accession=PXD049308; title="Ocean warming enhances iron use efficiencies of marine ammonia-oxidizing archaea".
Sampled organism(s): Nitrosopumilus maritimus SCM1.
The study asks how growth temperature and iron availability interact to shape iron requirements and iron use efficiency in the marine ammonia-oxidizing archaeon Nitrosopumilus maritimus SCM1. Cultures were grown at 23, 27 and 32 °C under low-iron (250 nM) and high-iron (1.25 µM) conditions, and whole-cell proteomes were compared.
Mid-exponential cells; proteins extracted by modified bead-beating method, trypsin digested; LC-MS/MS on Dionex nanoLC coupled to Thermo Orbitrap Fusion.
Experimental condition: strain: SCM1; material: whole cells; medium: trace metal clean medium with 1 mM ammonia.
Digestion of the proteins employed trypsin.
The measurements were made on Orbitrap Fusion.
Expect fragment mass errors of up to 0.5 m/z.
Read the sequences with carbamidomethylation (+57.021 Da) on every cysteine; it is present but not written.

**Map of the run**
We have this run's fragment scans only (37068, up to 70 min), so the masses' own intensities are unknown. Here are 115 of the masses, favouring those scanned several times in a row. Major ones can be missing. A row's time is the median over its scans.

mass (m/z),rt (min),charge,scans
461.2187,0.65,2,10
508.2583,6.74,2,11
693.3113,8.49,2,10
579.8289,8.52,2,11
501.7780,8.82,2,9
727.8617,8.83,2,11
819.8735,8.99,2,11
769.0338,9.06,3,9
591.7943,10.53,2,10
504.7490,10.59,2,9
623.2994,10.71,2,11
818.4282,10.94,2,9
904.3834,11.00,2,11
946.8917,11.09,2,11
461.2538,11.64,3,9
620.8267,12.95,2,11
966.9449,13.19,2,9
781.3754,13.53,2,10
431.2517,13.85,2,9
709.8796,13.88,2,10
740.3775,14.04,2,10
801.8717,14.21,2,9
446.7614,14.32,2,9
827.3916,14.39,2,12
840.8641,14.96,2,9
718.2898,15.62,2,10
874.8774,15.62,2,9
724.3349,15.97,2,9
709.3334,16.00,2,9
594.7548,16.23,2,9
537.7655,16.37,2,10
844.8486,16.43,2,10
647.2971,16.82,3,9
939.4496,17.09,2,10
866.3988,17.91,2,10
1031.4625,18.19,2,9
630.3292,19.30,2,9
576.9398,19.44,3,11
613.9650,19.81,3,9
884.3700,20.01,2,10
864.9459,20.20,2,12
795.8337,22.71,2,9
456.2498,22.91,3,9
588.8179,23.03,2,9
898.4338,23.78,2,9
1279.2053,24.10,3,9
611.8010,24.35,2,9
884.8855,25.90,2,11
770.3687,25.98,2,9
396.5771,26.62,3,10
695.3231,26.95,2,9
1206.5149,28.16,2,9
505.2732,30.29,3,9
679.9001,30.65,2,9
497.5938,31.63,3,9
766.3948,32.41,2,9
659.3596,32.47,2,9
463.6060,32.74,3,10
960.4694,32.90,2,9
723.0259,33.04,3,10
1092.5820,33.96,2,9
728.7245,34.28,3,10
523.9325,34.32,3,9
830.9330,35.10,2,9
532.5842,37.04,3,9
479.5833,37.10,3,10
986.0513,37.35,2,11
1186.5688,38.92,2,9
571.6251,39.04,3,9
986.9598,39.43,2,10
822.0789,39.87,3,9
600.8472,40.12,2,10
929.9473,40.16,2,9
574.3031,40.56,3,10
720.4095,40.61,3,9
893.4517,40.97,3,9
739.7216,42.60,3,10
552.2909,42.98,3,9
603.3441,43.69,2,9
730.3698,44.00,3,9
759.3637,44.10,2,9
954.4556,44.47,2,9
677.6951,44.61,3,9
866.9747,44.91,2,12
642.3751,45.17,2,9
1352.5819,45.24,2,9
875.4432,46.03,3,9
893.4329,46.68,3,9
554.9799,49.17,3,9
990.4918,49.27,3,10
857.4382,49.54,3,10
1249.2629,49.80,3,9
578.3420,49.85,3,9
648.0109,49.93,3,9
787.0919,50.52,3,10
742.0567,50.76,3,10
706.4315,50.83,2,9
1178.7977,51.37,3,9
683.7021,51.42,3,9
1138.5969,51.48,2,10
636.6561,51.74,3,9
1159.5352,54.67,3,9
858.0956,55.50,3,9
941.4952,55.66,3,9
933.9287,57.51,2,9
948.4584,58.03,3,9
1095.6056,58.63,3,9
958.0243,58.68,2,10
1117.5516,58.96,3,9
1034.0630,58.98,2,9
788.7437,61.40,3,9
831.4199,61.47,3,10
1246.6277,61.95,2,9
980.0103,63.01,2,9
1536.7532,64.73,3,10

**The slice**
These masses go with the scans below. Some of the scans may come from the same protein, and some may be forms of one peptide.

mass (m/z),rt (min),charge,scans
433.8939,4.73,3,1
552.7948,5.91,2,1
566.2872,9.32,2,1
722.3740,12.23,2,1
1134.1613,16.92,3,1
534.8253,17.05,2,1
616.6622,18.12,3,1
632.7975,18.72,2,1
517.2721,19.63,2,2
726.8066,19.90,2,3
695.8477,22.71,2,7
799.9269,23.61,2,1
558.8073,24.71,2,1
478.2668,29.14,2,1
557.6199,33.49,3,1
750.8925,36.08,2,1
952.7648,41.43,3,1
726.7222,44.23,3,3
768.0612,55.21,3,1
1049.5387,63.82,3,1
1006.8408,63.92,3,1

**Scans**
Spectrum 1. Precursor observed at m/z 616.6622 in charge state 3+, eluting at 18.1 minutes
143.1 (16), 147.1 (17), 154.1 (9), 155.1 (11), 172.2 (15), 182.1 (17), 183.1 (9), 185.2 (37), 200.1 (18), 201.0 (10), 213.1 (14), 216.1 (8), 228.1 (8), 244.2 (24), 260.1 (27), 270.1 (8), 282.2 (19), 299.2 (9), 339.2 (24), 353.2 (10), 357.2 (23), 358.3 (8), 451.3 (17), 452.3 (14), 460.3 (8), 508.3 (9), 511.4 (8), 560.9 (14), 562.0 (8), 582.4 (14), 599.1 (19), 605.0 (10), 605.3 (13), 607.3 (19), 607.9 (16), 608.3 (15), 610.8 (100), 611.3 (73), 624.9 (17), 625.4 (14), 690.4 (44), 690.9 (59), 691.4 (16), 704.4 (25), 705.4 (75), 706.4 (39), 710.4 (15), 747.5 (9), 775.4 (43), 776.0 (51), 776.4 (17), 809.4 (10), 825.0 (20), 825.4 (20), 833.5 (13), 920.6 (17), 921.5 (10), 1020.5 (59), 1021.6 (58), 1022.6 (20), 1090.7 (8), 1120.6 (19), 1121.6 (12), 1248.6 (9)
Explained peaks:
147.1 → y1
244.2 → y2
358.3 → y3
608.3 → y5
705.4 → y6
353.2 → y6^2+
833.5 → y7
920.6 → y8
511.4 → y9^2+
1120.6 → y10
560.9 → y10^2+
1248.6 → y11
624.9 → y11^2+
690.4 → y12^2+
775.4 → y14^2+
825.4 → y15^2+
200.1 → b2
299.2 → b3
508.3 → b10^2+
182.1 → b2-H2O
282.2 → b3-NH3
451.3 → b5-H2O
582.4 → b6-H2O
710.4 → b7-H2O
809.4 → b8-H2O
172.2 → a2
610.8 → prec-H2O^3+
706.4 → y6 iso1
921.5 → y8 iso1
1121.6 → y10 iso1
First choice: QAVGIMQVTSKPYSNPK - confident, 99%

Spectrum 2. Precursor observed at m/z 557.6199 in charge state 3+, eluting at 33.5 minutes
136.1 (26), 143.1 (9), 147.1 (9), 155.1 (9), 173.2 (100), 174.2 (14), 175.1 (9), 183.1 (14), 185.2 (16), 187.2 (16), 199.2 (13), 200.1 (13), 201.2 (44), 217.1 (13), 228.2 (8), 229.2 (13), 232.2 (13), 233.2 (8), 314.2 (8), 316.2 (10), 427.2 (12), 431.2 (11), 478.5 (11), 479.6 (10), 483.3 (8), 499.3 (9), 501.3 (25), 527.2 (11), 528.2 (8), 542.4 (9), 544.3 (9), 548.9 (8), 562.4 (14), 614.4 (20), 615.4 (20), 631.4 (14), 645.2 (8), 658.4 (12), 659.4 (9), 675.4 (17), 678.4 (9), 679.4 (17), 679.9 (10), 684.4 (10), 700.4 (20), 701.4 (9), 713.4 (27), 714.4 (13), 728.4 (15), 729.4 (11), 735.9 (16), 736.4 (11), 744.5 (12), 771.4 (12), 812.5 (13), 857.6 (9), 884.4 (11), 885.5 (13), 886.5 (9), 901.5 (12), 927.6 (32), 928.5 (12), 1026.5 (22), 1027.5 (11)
Explained peaks:
147.1 → y1
501.3 → y4
614.4 → y5
713.4 → y6
812.5 → y7
927.6 → y8
1026.5 → y9
679.4 → y12^2+
735.9 → y13^2+
201.2 → b2
314.2 → b3
744.5 → b7
483.3 → y4-H2O
183.1 → b2-H2O
173.2 → a2
714.4 → y6 iso1
928.5 → y8 iso1
1027.5 → y9 iso1
First choice: TVLDSEVDVVLCGHK - confident, 99%

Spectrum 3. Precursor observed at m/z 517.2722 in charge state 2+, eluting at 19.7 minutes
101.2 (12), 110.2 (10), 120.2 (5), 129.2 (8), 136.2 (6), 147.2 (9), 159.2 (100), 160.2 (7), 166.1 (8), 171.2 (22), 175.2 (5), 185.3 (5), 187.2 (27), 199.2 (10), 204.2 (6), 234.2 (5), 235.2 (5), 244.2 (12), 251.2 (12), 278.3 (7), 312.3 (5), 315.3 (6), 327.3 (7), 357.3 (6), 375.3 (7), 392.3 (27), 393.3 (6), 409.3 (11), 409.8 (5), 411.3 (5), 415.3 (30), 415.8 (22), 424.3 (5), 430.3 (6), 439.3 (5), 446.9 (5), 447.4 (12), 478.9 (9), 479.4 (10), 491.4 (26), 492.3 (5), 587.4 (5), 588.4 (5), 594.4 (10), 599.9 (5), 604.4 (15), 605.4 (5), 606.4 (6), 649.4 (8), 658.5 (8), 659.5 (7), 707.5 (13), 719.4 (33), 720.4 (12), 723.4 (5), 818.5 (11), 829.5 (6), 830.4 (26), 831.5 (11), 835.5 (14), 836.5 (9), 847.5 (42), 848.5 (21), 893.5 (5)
Explained peaks:
147.2 → y1
278.3 → y2
392.3 → y3
491.4 → y4
604.4 → y5
719.4 → y6
847.5 → y7
424.3 → y7^2+
187.2 → b2
315.3 → b3
430.3 → b4
129.2 → y1-H2O
375.3 → y3-NH3
587.4 → y5-NH3
829.5 → y7-H2O
830.4 → y7-NH3
415.3 → y7-H2O^2+
159.2 → a2
393.3 → y3 iso1
492.3 → y4 iso1
605.4 → y5 iso1
720.4 → y6 iso1
831.5 → y7-NH3 iso1
848.5 → y7 iso1
First choice: SVQDIVNMK - confident, 99%

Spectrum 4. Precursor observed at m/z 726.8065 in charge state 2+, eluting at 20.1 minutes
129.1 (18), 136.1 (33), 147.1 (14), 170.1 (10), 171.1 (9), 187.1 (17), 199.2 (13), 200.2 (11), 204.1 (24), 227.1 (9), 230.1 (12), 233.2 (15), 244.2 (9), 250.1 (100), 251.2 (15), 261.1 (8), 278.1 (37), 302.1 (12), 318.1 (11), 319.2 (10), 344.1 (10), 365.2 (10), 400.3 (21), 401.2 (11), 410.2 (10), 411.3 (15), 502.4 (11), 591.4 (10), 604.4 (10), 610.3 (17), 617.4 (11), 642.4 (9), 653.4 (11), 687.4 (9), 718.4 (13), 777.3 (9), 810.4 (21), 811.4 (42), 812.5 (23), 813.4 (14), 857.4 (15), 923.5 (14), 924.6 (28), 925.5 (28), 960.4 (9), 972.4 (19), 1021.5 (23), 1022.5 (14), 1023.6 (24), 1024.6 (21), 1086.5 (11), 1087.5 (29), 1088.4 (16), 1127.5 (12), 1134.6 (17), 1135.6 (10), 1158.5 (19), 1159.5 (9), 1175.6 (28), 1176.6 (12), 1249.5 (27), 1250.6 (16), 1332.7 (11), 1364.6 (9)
Explained peaks:
204.1 → y2
319.2 → y3
960.4 → y8
1175.6 → y10
278.1 → b2
365.2 → b3
777.3 → b6
1021.5 → b8
1134.6 → b9
1249.5 → b10
187.1 → y2-NH3
302.1 → y3-NH3
1158.5 → y10-NH3
261.1 → b2-NH3
250.1 → a2
136.1 → Y immonium
1022.5 → b8 iso1
1135.6 → b9 iso1
1159.5 → y10-NH3 iso1
1176.6 → y10 iso1
1250.6 → b10 iso1
First choice: NYSQFHDELDNA - confident, 99%

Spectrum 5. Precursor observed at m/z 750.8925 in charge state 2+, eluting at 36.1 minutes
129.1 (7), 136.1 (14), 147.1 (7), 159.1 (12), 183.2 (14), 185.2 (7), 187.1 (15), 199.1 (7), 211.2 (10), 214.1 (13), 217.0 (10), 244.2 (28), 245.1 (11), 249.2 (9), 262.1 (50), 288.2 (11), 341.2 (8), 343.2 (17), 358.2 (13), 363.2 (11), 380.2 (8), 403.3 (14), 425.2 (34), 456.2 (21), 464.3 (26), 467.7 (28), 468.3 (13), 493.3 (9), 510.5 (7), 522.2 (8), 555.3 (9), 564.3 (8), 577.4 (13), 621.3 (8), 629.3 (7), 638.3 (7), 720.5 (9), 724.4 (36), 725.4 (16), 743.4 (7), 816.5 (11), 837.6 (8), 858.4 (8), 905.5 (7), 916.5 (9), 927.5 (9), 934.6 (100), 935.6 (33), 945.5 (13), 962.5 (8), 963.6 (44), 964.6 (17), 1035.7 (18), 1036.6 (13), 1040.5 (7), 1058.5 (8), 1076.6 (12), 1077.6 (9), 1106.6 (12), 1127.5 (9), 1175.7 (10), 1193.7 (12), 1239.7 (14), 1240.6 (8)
Explained peaks:
147.1 → y1
343.2 → y3
816.5 → y8
963.6 → y9
1076.6 → y10
1239.7 → y11
262.1 → b2
425.2 → b3
129.1 → y1-H2O
945.5 → y9-H2O
244.2 → y2 or b2-H2O
136.1 → Y immonium
964.6 → y9 iso1
1077.6 → y10 iso1
First choice: FNYIFSESAVVPK - confident, 99%

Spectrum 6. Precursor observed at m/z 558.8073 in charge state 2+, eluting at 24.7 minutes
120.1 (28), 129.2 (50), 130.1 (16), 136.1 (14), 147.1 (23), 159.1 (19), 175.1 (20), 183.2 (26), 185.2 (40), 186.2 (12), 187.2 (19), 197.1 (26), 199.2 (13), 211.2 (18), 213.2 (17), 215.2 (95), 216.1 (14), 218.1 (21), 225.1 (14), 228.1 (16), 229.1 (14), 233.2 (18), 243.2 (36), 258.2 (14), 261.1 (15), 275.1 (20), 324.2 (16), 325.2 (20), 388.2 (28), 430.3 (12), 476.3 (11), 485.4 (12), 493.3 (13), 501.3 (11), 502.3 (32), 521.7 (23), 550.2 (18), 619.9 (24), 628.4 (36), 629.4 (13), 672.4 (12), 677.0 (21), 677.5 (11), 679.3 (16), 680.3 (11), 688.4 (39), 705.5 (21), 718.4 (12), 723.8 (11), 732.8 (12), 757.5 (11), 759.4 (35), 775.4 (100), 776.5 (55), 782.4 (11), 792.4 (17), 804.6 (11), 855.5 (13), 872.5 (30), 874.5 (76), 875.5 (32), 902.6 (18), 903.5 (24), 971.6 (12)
Explained peaks:
147.1 → y1
275.1 → y2
388.2 → y3
502.3 → y4
688.4 → y5
775.4 → y6
874.5 → y7
243.2 → b2
129.2 → y1-H2O
258.2 → y2-NH3
225.1 → b2-H2O
324.2 → b3-H2O
215.2 → a2
159.1 → W immonium
776.5 → y6 iso1
875.5 → y7 iso1
First choice: EIVSWNIQK - confident, 99%

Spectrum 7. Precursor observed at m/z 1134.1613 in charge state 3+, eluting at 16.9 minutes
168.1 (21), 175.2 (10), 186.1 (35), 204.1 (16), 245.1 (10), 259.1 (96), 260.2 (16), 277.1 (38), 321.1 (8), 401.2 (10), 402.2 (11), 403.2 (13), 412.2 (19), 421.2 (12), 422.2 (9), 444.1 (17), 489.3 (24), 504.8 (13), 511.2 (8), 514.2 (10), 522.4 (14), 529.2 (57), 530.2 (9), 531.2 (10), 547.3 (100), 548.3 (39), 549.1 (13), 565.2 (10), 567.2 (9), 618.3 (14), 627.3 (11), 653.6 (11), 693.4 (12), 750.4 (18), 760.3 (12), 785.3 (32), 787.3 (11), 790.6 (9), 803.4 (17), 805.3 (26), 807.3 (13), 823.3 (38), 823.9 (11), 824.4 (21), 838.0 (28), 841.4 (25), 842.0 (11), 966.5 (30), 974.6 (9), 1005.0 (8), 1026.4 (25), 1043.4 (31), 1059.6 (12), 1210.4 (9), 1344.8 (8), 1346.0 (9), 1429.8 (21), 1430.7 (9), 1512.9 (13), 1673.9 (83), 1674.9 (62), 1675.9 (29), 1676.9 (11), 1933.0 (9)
Explained peaks: none
First choice: no peptide assigned

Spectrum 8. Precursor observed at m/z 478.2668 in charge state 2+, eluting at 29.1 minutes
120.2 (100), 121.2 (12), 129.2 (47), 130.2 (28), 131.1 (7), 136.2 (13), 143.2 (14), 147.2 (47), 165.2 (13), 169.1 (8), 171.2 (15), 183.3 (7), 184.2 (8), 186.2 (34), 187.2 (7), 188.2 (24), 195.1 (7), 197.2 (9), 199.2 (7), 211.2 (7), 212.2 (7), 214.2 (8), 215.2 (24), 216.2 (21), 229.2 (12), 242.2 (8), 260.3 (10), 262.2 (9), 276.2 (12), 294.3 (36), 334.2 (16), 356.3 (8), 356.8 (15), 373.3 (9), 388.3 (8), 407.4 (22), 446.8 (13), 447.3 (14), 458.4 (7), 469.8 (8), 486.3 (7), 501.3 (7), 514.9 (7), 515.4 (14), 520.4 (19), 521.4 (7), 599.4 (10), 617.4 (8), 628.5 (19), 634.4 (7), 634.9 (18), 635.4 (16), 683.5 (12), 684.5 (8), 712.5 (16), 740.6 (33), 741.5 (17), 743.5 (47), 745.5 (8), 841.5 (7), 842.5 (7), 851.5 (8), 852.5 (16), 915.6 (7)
Explained peaks:
147.2 → y1
294.3 → y2
407.4 → y3
520.4 → y4
683.5 → y5
740.6 → y6
841.5 → y7
216.2 → b2
129.2 → y1-H2O
276.2 → y2-H2O
199.2 → b2-NH3
188.2 → a2
634.4 → a6
120.2 → F immonium
136.2 → Y immonium
741.5 → y6 iso1
First choice: NTGYLLFK - confident, 99%

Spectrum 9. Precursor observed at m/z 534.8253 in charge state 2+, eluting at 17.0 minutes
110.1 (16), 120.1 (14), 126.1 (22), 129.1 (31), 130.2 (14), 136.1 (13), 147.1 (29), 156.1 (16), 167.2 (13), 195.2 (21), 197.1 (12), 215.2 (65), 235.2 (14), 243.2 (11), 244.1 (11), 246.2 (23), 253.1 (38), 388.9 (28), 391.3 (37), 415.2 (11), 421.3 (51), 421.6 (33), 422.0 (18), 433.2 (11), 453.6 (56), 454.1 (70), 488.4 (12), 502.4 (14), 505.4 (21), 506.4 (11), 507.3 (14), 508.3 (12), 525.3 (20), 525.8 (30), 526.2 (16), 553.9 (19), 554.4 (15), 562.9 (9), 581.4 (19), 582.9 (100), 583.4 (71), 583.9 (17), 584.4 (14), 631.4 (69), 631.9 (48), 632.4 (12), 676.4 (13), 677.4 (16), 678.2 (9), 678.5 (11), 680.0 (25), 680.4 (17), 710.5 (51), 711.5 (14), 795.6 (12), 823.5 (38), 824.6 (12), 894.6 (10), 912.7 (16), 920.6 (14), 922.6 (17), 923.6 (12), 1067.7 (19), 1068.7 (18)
Explained peaks:
147.1 → y1
246.2 → y2
488.4 → y4
912.7 → y8
581.4 → b5
710.5 → b6
823.5 → b7
922.6 → b8
129.1 → a1
795.6 → y7-H2O or a7
894.6 → y8-H2O or a8
525.8 → prec-H2O^2+
711.5 → b6 iso1
824.6 → b7 iso1
923.6 → b8 iso1
First choice: RVPIDEIVK - confident, 99%

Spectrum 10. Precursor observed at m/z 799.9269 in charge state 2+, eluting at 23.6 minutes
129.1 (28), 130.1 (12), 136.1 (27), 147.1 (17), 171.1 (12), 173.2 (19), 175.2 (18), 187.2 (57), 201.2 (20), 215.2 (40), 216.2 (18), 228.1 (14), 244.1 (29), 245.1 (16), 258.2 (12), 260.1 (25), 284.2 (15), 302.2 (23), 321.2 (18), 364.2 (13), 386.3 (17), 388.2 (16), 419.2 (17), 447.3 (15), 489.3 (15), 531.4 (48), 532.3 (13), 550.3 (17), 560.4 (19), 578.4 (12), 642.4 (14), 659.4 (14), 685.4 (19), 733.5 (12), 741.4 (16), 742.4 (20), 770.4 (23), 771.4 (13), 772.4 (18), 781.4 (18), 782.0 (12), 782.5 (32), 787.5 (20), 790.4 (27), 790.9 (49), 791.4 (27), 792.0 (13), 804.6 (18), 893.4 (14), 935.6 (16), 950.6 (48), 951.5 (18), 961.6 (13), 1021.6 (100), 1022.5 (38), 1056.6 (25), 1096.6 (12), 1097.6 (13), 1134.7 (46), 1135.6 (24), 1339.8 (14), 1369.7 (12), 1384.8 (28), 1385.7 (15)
Explained peaks:
147.1 → y1
321.2 → y3
531.4 → y5
659.4 → y6
787.5 → y7
950.6 → y8
1021.6 → y9
1134.7 → y10
1384.8 → y12
215.2 → b2
302.2 → b3
578.4 → b5
129.1 → y1-H2O
642.4 → y6-NH3
770.4 → y7-NH3
284.2 → b3-H2O
447.3 → b4-H2O
560.4 → b5-H2O
187.2 → a2
550.3 → a5
790.9 → prec-H2O^2+
136.1 → Y immonium
532.3 → y5 iso1
771.4 → y7-NH3 iso1
951.5 → y8 iso1
1022.5 → y9 iso1
1135.6 → y10 iso1
1385.7 → y12 iso1
First choice: TLSYIAYQQPISSK - confident, 99%

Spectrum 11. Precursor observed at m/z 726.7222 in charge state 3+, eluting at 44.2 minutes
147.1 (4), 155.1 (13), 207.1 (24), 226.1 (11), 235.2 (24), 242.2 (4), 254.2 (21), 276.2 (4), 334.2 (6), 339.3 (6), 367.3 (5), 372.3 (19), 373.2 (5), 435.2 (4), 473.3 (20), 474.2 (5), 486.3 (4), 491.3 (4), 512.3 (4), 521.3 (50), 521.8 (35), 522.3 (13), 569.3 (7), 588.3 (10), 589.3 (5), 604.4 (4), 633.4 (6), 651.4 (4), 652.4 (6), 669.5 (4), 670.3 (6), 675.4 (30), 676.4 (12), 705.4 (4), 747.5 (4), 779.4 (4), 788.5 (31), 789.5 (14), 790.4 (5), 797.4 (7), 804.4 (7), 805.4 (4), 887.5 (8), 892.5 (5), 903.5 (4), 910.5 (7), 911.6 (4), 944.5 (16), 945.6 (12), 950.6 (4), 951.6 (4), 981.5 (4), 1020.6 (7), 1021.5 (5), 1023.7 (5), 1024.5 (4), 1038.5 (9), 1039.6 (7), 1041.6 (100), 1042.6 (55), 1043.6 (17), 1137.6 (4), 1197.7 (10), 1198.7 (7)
Explained peaks:
147.1 → y1
372.3 → y3
473.3 → y4
588.3 → y5
675.4 → y6
788.5 → y7
887.5 → y8
944.5 → y9
1041.6 → y10
521.3 → y10^2+
1197.7 → y12
235.2 → b2
334.2 → b3
435.2 → b4
669.5 → b6
797.4 → b7
910.5 → b8
981.5 → b9
1038.5 → b10
1137.6 → b11
569.3 → b11^2+
512.3 → y10-H2O^2+
651.4 → b6-H2O
779.4 → b7-H2O
892.5 → b8-H2O
1020.6 → b10-H2O
207.1 → a2
373.2 → y3 iso1
474.2 → y4 iso1
676.4 → y6 iso1
789.5 → y7 iso1
911.6 → b8 iso1
945.6 → y9 iso1
1039.6 → b10 iso1
1042.6 → y10 iso1
1198.7 → y12 iso1
First choice: SFVTSFQLAGVPGVISDTPQK - confident, 99%

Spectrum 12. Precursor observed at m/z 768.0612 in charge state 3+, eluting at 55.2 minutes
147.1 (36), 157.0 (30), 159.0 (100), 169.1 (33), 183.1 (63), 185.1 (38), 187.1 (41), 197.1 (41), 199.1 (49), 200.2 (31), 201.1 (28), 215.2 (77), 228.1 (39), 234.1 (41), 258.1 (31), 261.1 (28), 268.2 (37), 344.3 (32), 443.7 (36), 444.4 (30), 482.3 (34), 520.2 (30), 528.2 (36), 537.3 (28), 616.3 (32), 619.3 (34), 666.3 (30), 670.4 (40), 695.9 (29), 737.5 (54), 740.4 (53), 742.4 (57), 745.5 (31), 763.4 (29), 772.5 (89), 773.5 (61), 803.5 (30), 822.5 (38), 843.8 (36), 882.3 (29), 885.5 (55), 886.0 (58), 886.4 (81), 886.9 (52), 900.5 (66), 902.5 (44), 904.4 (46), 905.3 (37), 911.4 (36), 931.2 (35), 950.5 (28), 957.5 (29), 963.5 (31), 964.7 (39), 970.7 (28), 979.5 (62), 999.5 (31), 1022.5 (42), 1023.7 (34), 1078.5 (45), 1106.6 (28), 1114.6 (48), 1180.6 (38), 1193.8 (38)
Explained peaks:
147.1 → y1
742.4 → y6
900.5 → y8
1114.6 → y10
695.9 → y12^2+
745.5 → y13^2+
1078.5 → b19^2+
228.1 → y2-H2O
882.3 → y8-H2O
215.2 → a2
First choice: ELEQVVDVFETIGTHDMLVK - probable, 90%

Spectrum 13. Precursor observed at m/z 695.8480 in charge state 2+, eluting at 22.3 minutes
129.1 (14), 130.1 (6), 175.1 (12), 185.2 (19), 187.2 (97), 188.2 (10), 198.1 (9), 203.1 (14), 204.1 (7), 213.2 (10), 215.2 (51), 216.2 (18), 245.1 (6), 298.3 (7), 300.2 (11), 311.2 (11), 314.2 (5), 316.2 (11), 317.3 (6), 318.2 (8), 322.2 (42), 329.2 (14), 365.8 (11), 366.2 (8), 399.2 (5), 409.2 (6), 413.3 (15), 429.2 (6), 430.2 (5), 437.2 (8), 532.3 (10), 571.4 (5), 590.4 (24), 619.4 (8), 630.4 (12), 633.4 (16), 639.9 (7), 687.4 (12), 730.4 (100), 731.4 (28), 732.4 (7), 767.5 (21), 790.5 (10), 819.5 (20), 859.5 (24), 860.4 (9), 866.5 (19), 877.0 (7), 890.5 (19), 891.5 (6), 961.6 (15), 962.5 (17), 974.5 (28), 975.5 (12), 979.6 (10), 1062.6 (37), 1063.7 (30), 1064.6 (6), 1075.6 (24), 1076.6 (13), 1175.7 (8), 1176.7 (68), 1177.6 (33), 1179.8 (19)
Explained peaks:
175.1 → y1
322.2 → y2
437.2 → y3
633.4 → y5
730.4 → y6
365.8 → y6^2+
859.5 → y7
974.5 → y8
1075.6 → y9
1176.7 → y10
215.2 → b2
316.2 → b3
532.3 → b5
298.3 → b3-H2O
399.2 → b4-H2O
187.2 → a2
731.4 → y6 iso1
860.4 → y7 iso1
975.5 → y8 iso1
1076.6 → y9 iso1
1177.6 → y10 iso1
First choice: TITTDEPPVDFR - confident, 99%

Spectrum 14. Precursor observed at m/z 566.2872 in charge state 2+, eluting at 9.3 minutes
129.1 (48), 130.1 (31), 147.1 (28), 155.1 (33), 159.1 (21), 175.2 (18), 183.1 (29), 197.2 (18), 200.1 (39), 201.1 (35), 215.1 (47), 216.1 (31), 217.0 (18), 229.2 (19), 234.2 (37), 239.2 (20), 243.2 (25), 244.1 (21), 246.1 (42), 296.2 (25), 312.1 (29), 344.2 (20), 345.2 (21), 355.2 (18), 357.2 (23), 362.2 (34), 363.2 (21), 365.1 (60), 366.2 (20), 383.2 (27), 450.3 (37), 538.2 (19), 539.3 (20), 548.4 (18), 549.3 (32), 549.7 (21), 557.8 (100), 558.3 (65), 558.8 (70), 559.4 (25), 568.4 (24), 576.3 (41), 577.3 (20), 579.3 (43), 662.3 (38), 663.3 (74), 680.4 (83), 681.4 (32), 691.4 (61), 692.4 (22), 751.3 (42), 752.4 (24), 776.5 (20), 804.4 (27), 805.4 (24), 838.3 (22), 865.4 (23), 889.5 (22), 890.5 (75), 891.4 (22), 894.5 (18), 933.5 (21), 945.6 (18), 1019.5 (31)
Explained peaks:
175.2 → y1
246.1 → y2
662.3 → y6
889.5 → y8
243.2 → b2
357.2 → b3
229.2 → y2-NH3
568.4 → b5-NH3
215.1 → a2
First choice: IENIDEATAR - probable, 90%

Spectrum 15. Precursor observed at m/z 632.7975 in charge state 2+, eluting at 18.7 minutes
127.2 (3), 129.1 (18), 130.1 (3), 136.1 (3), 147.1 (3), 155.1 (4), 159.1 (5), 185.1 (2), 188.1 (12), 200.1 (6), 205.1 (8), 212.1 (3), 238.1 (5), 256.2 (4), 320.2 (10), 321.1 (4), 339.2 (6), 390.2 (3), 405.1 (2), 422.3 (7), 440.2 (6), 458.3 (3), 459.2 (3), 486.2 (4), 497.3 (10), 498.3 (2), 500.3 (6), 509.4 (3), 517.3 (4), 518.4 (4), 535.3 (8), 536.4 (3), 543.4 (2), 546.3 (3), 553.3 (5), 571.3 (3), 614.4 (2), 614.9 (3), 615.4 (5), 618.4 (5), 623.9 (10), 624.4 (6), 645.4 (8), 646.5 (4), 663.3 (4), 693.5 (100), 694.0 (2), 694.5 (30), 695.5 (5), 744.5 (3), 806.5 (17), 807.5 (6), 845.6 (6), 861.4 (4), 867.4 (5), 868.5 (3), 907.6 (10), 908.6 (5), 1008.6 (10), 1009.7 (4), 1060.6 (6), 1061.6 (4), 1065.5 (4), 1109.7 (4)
Explained peaks:
205.1 → y1
320.2 → y2
867.4 → y7
1065.5 → y9
200.1 → b2
1060.6 → b10
188.1 → y1-NH3
623.9 → prec-H2O^2+
136.1 → Y immonium
159.1 → W immonium
868.5 → y7 iso1
1061.6 → b10 iso1
First choice: AKPTPYEGTDW - probable, 90%

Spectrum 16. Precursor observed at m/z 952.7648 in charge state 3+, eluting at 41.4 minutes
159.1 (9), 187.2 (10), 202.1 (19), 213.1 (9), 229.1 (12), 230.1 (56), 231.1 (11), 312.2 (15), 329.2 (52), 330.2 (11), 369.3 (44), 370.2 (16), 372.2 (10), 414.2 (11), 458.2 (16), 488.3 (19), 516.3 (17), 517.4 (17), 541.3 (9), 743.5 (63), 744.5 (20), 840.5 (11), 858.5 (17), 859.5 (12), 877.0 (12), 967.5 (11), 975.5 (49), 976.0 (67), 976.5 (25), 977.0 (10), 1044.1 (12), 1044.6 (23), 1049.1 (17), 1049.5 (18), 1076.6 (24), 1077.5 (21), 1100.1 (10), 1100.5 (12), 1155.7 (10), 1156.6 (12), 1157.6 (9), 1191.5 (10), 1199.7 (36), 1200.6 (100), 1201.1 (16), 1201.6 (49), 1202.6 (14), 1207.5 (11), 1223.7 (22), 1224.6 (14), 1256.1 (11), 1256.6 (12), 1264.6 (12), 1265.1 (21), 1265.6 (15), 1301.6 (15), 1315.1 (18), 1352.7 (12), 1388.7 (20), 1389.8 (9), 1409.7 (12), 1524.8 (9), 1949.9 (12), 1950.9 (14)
Explained peaks:
517.4 → y4
743.5 → y6
858.5 → y7
1076.6 → y9
1223.7 → y10
1409.7 → y11
1949.9 → y16
975.5 → y16^2+
1049.1 → y17^2+
1156.6 → y19^2+
1199.7 → y20^2+
1264.6 → y21^2+
230.1 → b2
329.2 → b3
458.2 → b4
840.5 → y7-H2O
213.1 → b2-NH3
312.2 → b3-NH3
202.1 → a2
159.1 → W immonium
744.5 → y6 iso1
859.5 → y7 iso1
1077.5 → y9 iso1
1224.6 → y10 iso1
1950.9 → y16 iso1
First choice: NDVESNTFPAEENWFSMDPEELKK - confident, 99%

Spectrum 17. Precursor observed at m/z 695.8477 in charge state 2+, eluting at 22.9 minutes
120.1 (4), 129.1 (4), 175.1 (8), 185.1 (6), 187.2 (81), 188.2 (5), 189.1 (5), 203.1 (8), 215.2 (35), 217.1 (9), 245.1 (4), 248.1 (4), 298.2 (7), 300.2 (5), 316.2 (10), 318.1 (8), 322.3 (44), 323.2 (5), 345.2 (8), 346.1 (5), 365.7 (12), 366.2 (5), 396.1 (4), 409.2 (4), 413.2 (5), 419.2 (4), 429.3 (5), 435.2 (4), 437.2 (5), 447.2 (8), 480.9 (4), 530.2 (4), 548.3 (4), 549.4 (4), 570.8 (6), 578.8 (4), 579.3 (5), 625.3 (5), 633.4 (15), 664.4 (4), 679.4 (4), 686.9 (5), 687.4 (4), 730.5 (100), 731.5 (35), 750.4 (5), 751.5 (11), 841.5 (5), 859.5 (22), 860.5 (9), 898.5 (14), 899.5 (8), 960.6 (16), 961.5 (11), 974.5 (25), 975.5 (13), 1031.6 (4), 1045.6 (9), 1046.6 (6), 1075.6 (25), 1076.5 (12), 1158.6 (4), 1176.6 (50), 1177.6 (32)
Same precursor as scan 13. The peaks in common include scan 13's y3, y5, y6, y6^2+, y7, y8, y9 and y10.
Explained peaks:
175.1 → y1
322.3 → y2
437.2 → y3
633.4 → y5
730.5 → y6
365.7 → y6^2+
859.5 → y7
974.5 → y8
1075.6 → y9
1176.6 → y10
215.2 → b2
316.2 → b3
419.2 → y3-H2O
841.5 → y7-H2O
1158.6 → y10-H2O
298.2 → b3-H2O
187.2 → a2
686.9 → prec-H2O^2+
120.1 → F immonium
731.5 → y6 iso1
860.5 → y7 iso1
975.5 → y8 iso1
1076.5 → y9 iso1
1177.6 → y10 iso1
First choice: TITTDEPPVDFR - confident, 99%

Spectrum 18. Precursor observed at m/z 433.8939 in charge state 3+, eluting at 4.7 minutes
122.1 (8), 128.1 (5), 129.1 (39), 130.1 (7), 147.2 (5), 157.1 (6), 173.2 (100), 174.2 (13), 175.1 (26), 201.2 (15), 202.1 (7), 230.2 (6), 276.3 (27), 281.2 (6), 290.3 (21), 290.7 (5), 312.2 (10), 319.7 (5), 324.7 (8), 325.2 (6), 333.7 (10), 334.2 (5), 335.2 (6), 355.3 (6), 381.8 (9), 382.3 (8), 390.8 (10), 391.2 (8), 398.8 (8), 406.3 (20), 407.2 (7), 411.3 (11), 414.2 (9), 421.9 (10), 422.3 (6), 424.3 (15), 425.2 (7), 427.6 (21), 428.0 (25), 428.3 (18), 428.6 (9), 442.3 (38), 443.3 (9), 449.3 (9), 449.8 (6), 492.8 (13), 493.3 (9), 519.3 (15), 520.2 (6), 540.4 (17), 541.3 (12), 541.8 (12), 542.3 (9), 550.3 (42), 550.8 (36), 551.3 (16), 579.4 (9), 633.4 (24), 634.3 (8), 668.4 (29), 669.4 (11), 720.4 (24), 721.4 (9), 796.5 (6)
Explained peaks:
175.1 → y1
312.2 → y2
411.3 → y3
540.4 → y4
668.4 → y5
335.2 → y5^2+
796.5 → y6
398.8 → y6^2+
449.3 → y7^2+
492.8 → y8^2+
550.3 → y9^2+
201.2 → b2
173.2 → a2
428.0 → prec-H2O^3+
669.4 → y5 iso1
First choice: SIDSTKQEVHR - confident, 99%

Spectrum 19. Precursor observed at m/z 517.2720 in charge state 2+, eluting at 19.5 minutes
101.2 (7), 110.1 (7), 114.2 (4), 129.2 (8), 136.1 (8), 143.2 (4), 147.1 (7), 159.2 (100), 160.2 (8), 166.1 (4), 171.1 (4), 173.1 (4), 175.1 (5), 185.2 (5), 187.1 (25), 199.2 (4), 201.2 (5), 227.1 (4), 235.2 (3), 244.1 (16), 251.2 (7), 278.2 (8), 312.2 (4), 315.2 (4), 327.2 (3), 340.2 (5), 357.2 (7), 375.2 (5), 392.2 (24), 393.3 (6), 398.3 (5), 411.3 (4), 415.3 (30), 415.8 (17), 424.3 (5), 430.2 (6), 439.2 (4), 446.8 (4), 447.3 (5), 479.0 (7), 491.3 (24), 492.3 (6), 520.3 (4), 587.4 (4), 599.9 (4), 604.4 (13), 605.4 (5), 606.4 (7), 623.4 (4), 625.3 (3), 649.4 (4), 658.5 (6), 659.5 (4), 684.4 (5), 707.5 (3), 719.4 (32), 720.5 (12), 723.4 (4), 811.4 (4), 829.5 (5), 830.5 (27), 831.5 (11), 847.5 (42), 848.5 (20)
Same precursor as scan 3 and at about the same time. The peaks in common include that scan's y1, y2, y3, y4, y5, y6, y7 and y7^2+.
Explained peaks:
147.1 → y1
278.2 → y2
392.2 → y3
491.3 → y4
604.4 → y5
719.4 → y6
847.5 → y7
424.3 → y7^2+
187.1 → b2
315.2 → b3
430.2 → b4
129.2 → y1-H2O
375.2 → y3-NH3
587.4 → y5-NH3
829.5 → y7-H2O
830.5 → y7-NH3
415.3 → y7-H2O^2+
625.3 → b6-NH3
159.2 → a2
393.3 → y3 iso1
492.3 → y4 iso1
605.4 → y5 iso1
720.5 → y6 iso1
831.5 → y7-NH3 iso1
848.5 → y7 iso1
First choice: SVQDIVNMK - confident, 99%

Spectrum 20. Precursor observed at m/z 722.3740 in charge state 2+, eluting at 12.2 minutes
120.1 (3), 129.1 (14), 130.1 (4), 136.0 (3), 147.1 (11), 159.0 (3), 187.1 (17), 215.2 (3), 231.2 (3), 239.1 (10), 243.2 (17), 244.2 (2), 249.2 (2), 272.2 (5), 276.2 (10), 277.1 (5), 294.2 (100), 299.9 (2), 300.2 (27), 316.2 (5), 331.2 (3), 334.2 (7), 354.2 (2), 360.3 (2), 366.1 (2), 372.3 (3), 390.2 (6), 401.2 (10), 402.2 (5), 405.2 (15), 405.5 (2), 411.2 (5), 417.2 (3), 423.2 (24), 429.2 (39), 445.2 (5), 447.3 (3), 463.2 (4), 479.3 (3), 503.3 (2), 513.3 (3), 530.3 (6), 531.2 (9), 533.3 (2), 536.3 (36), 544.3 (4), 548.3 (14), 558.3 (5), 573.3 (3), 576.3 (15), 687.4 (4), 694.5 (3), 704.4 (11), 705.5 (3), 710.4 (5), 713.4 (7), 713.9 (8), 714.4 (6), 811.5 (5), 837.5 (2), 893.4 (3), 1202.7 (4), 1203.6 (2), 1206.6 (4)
Explained peaks:
331.2 → y3
445.2 → y4
573.3 → y5
710.4 → y6
811.5 → y7
544.3 → y9^2+
1202.7 → y10
215.2 → y2-NH3
503.3 → b4-NH3
548.3 → b9-H2O^2+
713.4 → prec-H2O^2+
136.0 → Y immonium
1203.6 → y10 iso1
First choice: QLDYITHQNVGR - probable, 90%

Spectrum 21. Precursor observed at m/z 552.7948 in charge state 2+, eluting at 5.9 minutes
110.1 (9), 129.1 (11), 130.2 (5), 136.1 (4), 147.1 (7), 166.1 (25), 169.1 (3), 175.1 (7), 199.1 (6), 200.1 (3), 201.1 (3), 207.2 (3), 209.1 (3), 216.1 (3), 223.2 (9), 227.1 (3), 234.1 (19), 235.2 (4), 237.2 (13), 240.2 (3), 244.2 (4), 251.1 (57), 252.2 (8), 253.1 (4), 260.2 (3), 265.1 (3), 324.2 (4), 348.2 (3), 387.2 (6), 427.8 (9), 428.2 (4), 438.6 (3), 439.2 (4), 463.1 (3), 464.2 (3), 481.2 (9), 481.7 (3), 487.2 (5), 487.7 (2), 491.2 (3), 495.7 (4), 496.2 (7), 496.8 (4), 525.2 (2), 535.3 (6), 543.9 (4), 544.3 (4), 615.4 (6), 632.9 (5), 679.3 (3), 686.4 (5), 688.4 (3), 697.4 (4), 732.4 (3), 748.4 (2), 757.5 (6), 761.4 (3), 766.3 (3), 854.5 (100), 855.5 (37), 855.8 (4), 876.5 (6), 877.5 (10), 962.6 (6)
Explained peaks:
175.1 → y1
387.2 → y3
615.4 → y5
686.4 → y6
757.5 → y7
854.5 → y8
427.8 → y8^2+
496.2 → y9^2+
251.1 → b2
348.2 → b3
234.1 → b2-NH3
223.2 → a2
110.1 → H immonium
855.5 → y8 iso1
First choice: IHPAAVEPDR - confident, 99%

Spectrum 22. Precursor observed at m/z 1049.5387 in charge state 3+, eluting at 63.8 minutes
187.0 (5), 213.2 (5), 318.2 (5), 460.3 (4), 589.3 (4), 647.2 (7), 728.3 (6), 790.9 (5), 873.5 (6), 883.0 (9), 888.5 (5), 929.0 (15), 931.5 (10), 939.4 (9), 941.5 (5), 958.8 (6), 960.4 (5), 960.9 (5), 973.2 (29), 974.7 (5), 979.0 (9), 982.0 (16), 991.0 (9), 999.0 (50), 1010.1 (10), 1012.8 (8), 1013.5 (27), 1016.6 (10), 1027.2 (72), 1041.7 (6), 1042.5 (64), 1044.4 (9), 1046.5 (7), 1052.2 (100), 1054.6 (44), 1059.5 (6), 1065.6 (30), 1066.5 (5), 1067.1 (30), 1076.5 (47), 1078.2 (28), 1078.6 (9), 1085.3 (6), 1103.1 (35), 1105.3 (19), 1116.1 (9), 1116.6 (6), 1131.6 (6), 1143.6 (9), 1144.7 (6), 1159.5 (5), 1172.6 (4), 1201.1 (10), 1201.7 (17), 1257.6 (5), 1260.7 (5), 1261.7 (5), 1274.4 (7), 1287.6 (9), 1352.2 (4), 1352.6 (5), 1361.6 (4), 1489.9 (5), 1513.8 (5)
Explained peaks:
460.3 → y4
1131.6 → y10
1260.7 → y11
1361.6 → y12
1143.6 → b11
931.5 → y8 or b9
1044.4 → y9 or b10
1052.2 → y19^2+ or b20^2+
1287.6 → y24^2+ or b24^2+
1144.7 → b11 iso1
First choice: KLTDDSDVGLVLVSDDITESINDELTALR - probable, 90%

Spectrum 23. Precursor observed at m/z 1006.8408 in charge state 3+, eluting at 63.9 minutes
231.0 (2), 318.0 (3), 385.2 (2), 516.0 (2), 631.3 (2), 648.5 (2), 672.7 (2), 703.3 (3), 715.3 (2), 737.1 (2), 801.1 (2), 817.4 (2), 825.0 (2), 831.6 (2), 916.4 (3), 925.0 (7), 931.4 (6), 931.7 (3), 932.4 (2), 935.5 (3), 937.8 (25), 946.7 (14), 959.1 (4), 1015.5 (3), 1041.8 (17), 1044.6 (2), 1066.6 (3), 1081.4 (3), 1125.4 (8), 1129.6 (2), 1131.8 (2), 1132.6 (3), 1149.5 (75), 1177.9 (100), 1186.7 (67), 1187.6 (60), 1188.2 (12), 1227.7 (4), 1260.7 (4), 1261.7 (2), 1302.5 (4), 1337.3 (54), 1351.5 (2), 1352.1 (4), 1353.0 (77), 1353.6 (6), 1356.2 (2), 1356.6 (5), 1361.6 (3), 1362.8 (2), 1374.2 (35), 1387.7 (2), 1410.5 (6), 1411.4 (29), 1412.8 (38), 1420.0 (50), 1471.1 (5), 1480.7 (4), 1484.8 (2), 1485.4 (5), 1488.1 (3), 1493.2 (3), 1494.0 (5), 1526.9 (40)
Against scan 22, this peptide measures about 128.09 Da lighter. Recurring here: that scan's y11 and y12. Shifted by that mass: that scan's b11 to 1015.5 (b10 here).
Explained peaks:
817.4 → y7
931.4 → y8
1260.7 → y11
1361.6 → y12
1186.7 → y22^2+
916.4 → b9
1015.5 → b10
1227.7 → b12
937.8 → y17-NH3^2+
935.5 → b18-H2O^2+
1261.7 → y11 iso1
1362.8 → y12 iso1
First choice: LTDDSDVGLVLVSDDITESINDELTALR - probable, 90%

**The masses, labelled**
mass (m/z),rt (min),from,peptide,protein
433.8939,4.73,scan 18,SIDSTKQEVHR,Transcriptional regulator protein-like protein (A9A3H8)
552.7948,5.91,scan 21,IHPAAVEPDR,Metal cation transporter (A9A1P3)
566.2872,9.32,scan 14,IENIDEATAR,Chromosome segregation and condensation protein ScpB (A9A204)
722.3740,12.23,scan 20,QLDYITHQNVGR,Chromosome segregation and condensation protein ScpB (A9A204)
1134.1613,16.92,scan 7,unknown,-
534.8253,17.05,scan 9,RVPIDEIVK,Metallophosphoesterase (A9A2N5)
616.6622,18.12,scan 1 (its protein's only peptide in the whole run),QAVGIMQVTSKPYSNPK,EVE domain-containing protein (A9A4S8) (rests on one peptide)
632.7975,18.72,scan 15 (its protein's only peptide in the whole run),AKPTPYEGTDW,Heme transporter CcmC (A9A1V7) (rests on one peptide)
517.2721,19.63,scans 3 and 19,SVQDIVNMK,panB
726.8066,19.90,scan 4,NYSQFHDELDNA,Metallophosphoesterase (A9A2N5)
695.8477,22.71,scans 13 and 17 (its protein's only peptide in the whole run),TITTDEPPVDFR,NADH-ubiquinone/plastoquinone oxidoreductase chain 6 (A9A350) (rests on one peptide)
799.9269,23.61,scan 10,TLSYIAYQQPISSK,Chromosome segregation and condensation protein ScpB (A9A204)
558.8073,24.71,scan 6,EIVSWNIQK,Regulatory protein AsnC/Lrp family (A9A4B7)
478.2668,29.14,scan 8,NTGYLLFK,Metallophosphoesterase (A9A2N5)
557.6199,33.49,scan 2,TVLDSEVDVVLCGHK,Metallophosphoesterase (A9A2N5)
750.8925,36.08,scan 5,FNYIFSESAVVPK,Transcriptional regulator protein-like protein (A9A3H8)
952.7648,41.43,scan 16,NDVESNTFPAEENWFSMDPEELKK,panB
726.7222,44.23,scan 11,SFVTSFQLAGVPGVISDTPQK,Vacuolar H+transporting two-sector ATPase F subunit (A9A4J8)
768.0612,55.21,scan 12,ELEQVVDVFETIGTHDMLVK,Regulatory protein AsnC/Lrp family (A9A4B7)
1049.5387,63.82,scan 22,KLTDDSDVGLVLVSDDITESINDELTALR,Vacuolar H+transporting two-sector ATPase F subunit (A9A4J8)
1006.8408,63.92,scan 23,LTDDSDVGLVLVSDDITESINDELTALR,Vacuolar H+transporting two-sector ATPase F subunit (A9A4J8)

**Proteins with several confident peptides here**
- Scans 2, 4, 8 and 9: 4 peptides of Metallophosphoesterase (Nmar_1378, A9A2N5). These scans cover residues 76-83, 165-179 and 232-252 of its 252 residues.
- Scans 3, 16 and 19: 2 peptides of 3-methyl-2-oxobutanoate hydroxymethyltransferase (panB, A9A2T9). These scans cover residues 4-12 and 249-272 of its 279 residues.
- Scans 5 and 18: 2 peptides of Transcriptional regulator protein-like protein (Nmar_1014, A9A3H8). These scans cover residues 40-50 and 166-178 of its 266 residues.
- Scans 6 and 12: 2 peptides of Regulatory protein AsnC/Lrp family (Nmar_0710, A9A4B7). These scans cover residues 24-43 and 54-62 of its 77 residues.
- Scans 10, 14 and 20: 3 peptides of Chromosome segregation and condensation protein ScpB (Nmar_0521, A9A204). These scans cover residues 4-13, 98-111 and 130-141 of its 192 residues.
- Scans 11, 22 and 23: 3 peptides of Vacuolar H+transporting two-sector ATPase F subunit (Nmar_1080, A9A4J8). These scans cover residues 10-30 and 37-65 of its 97 residues.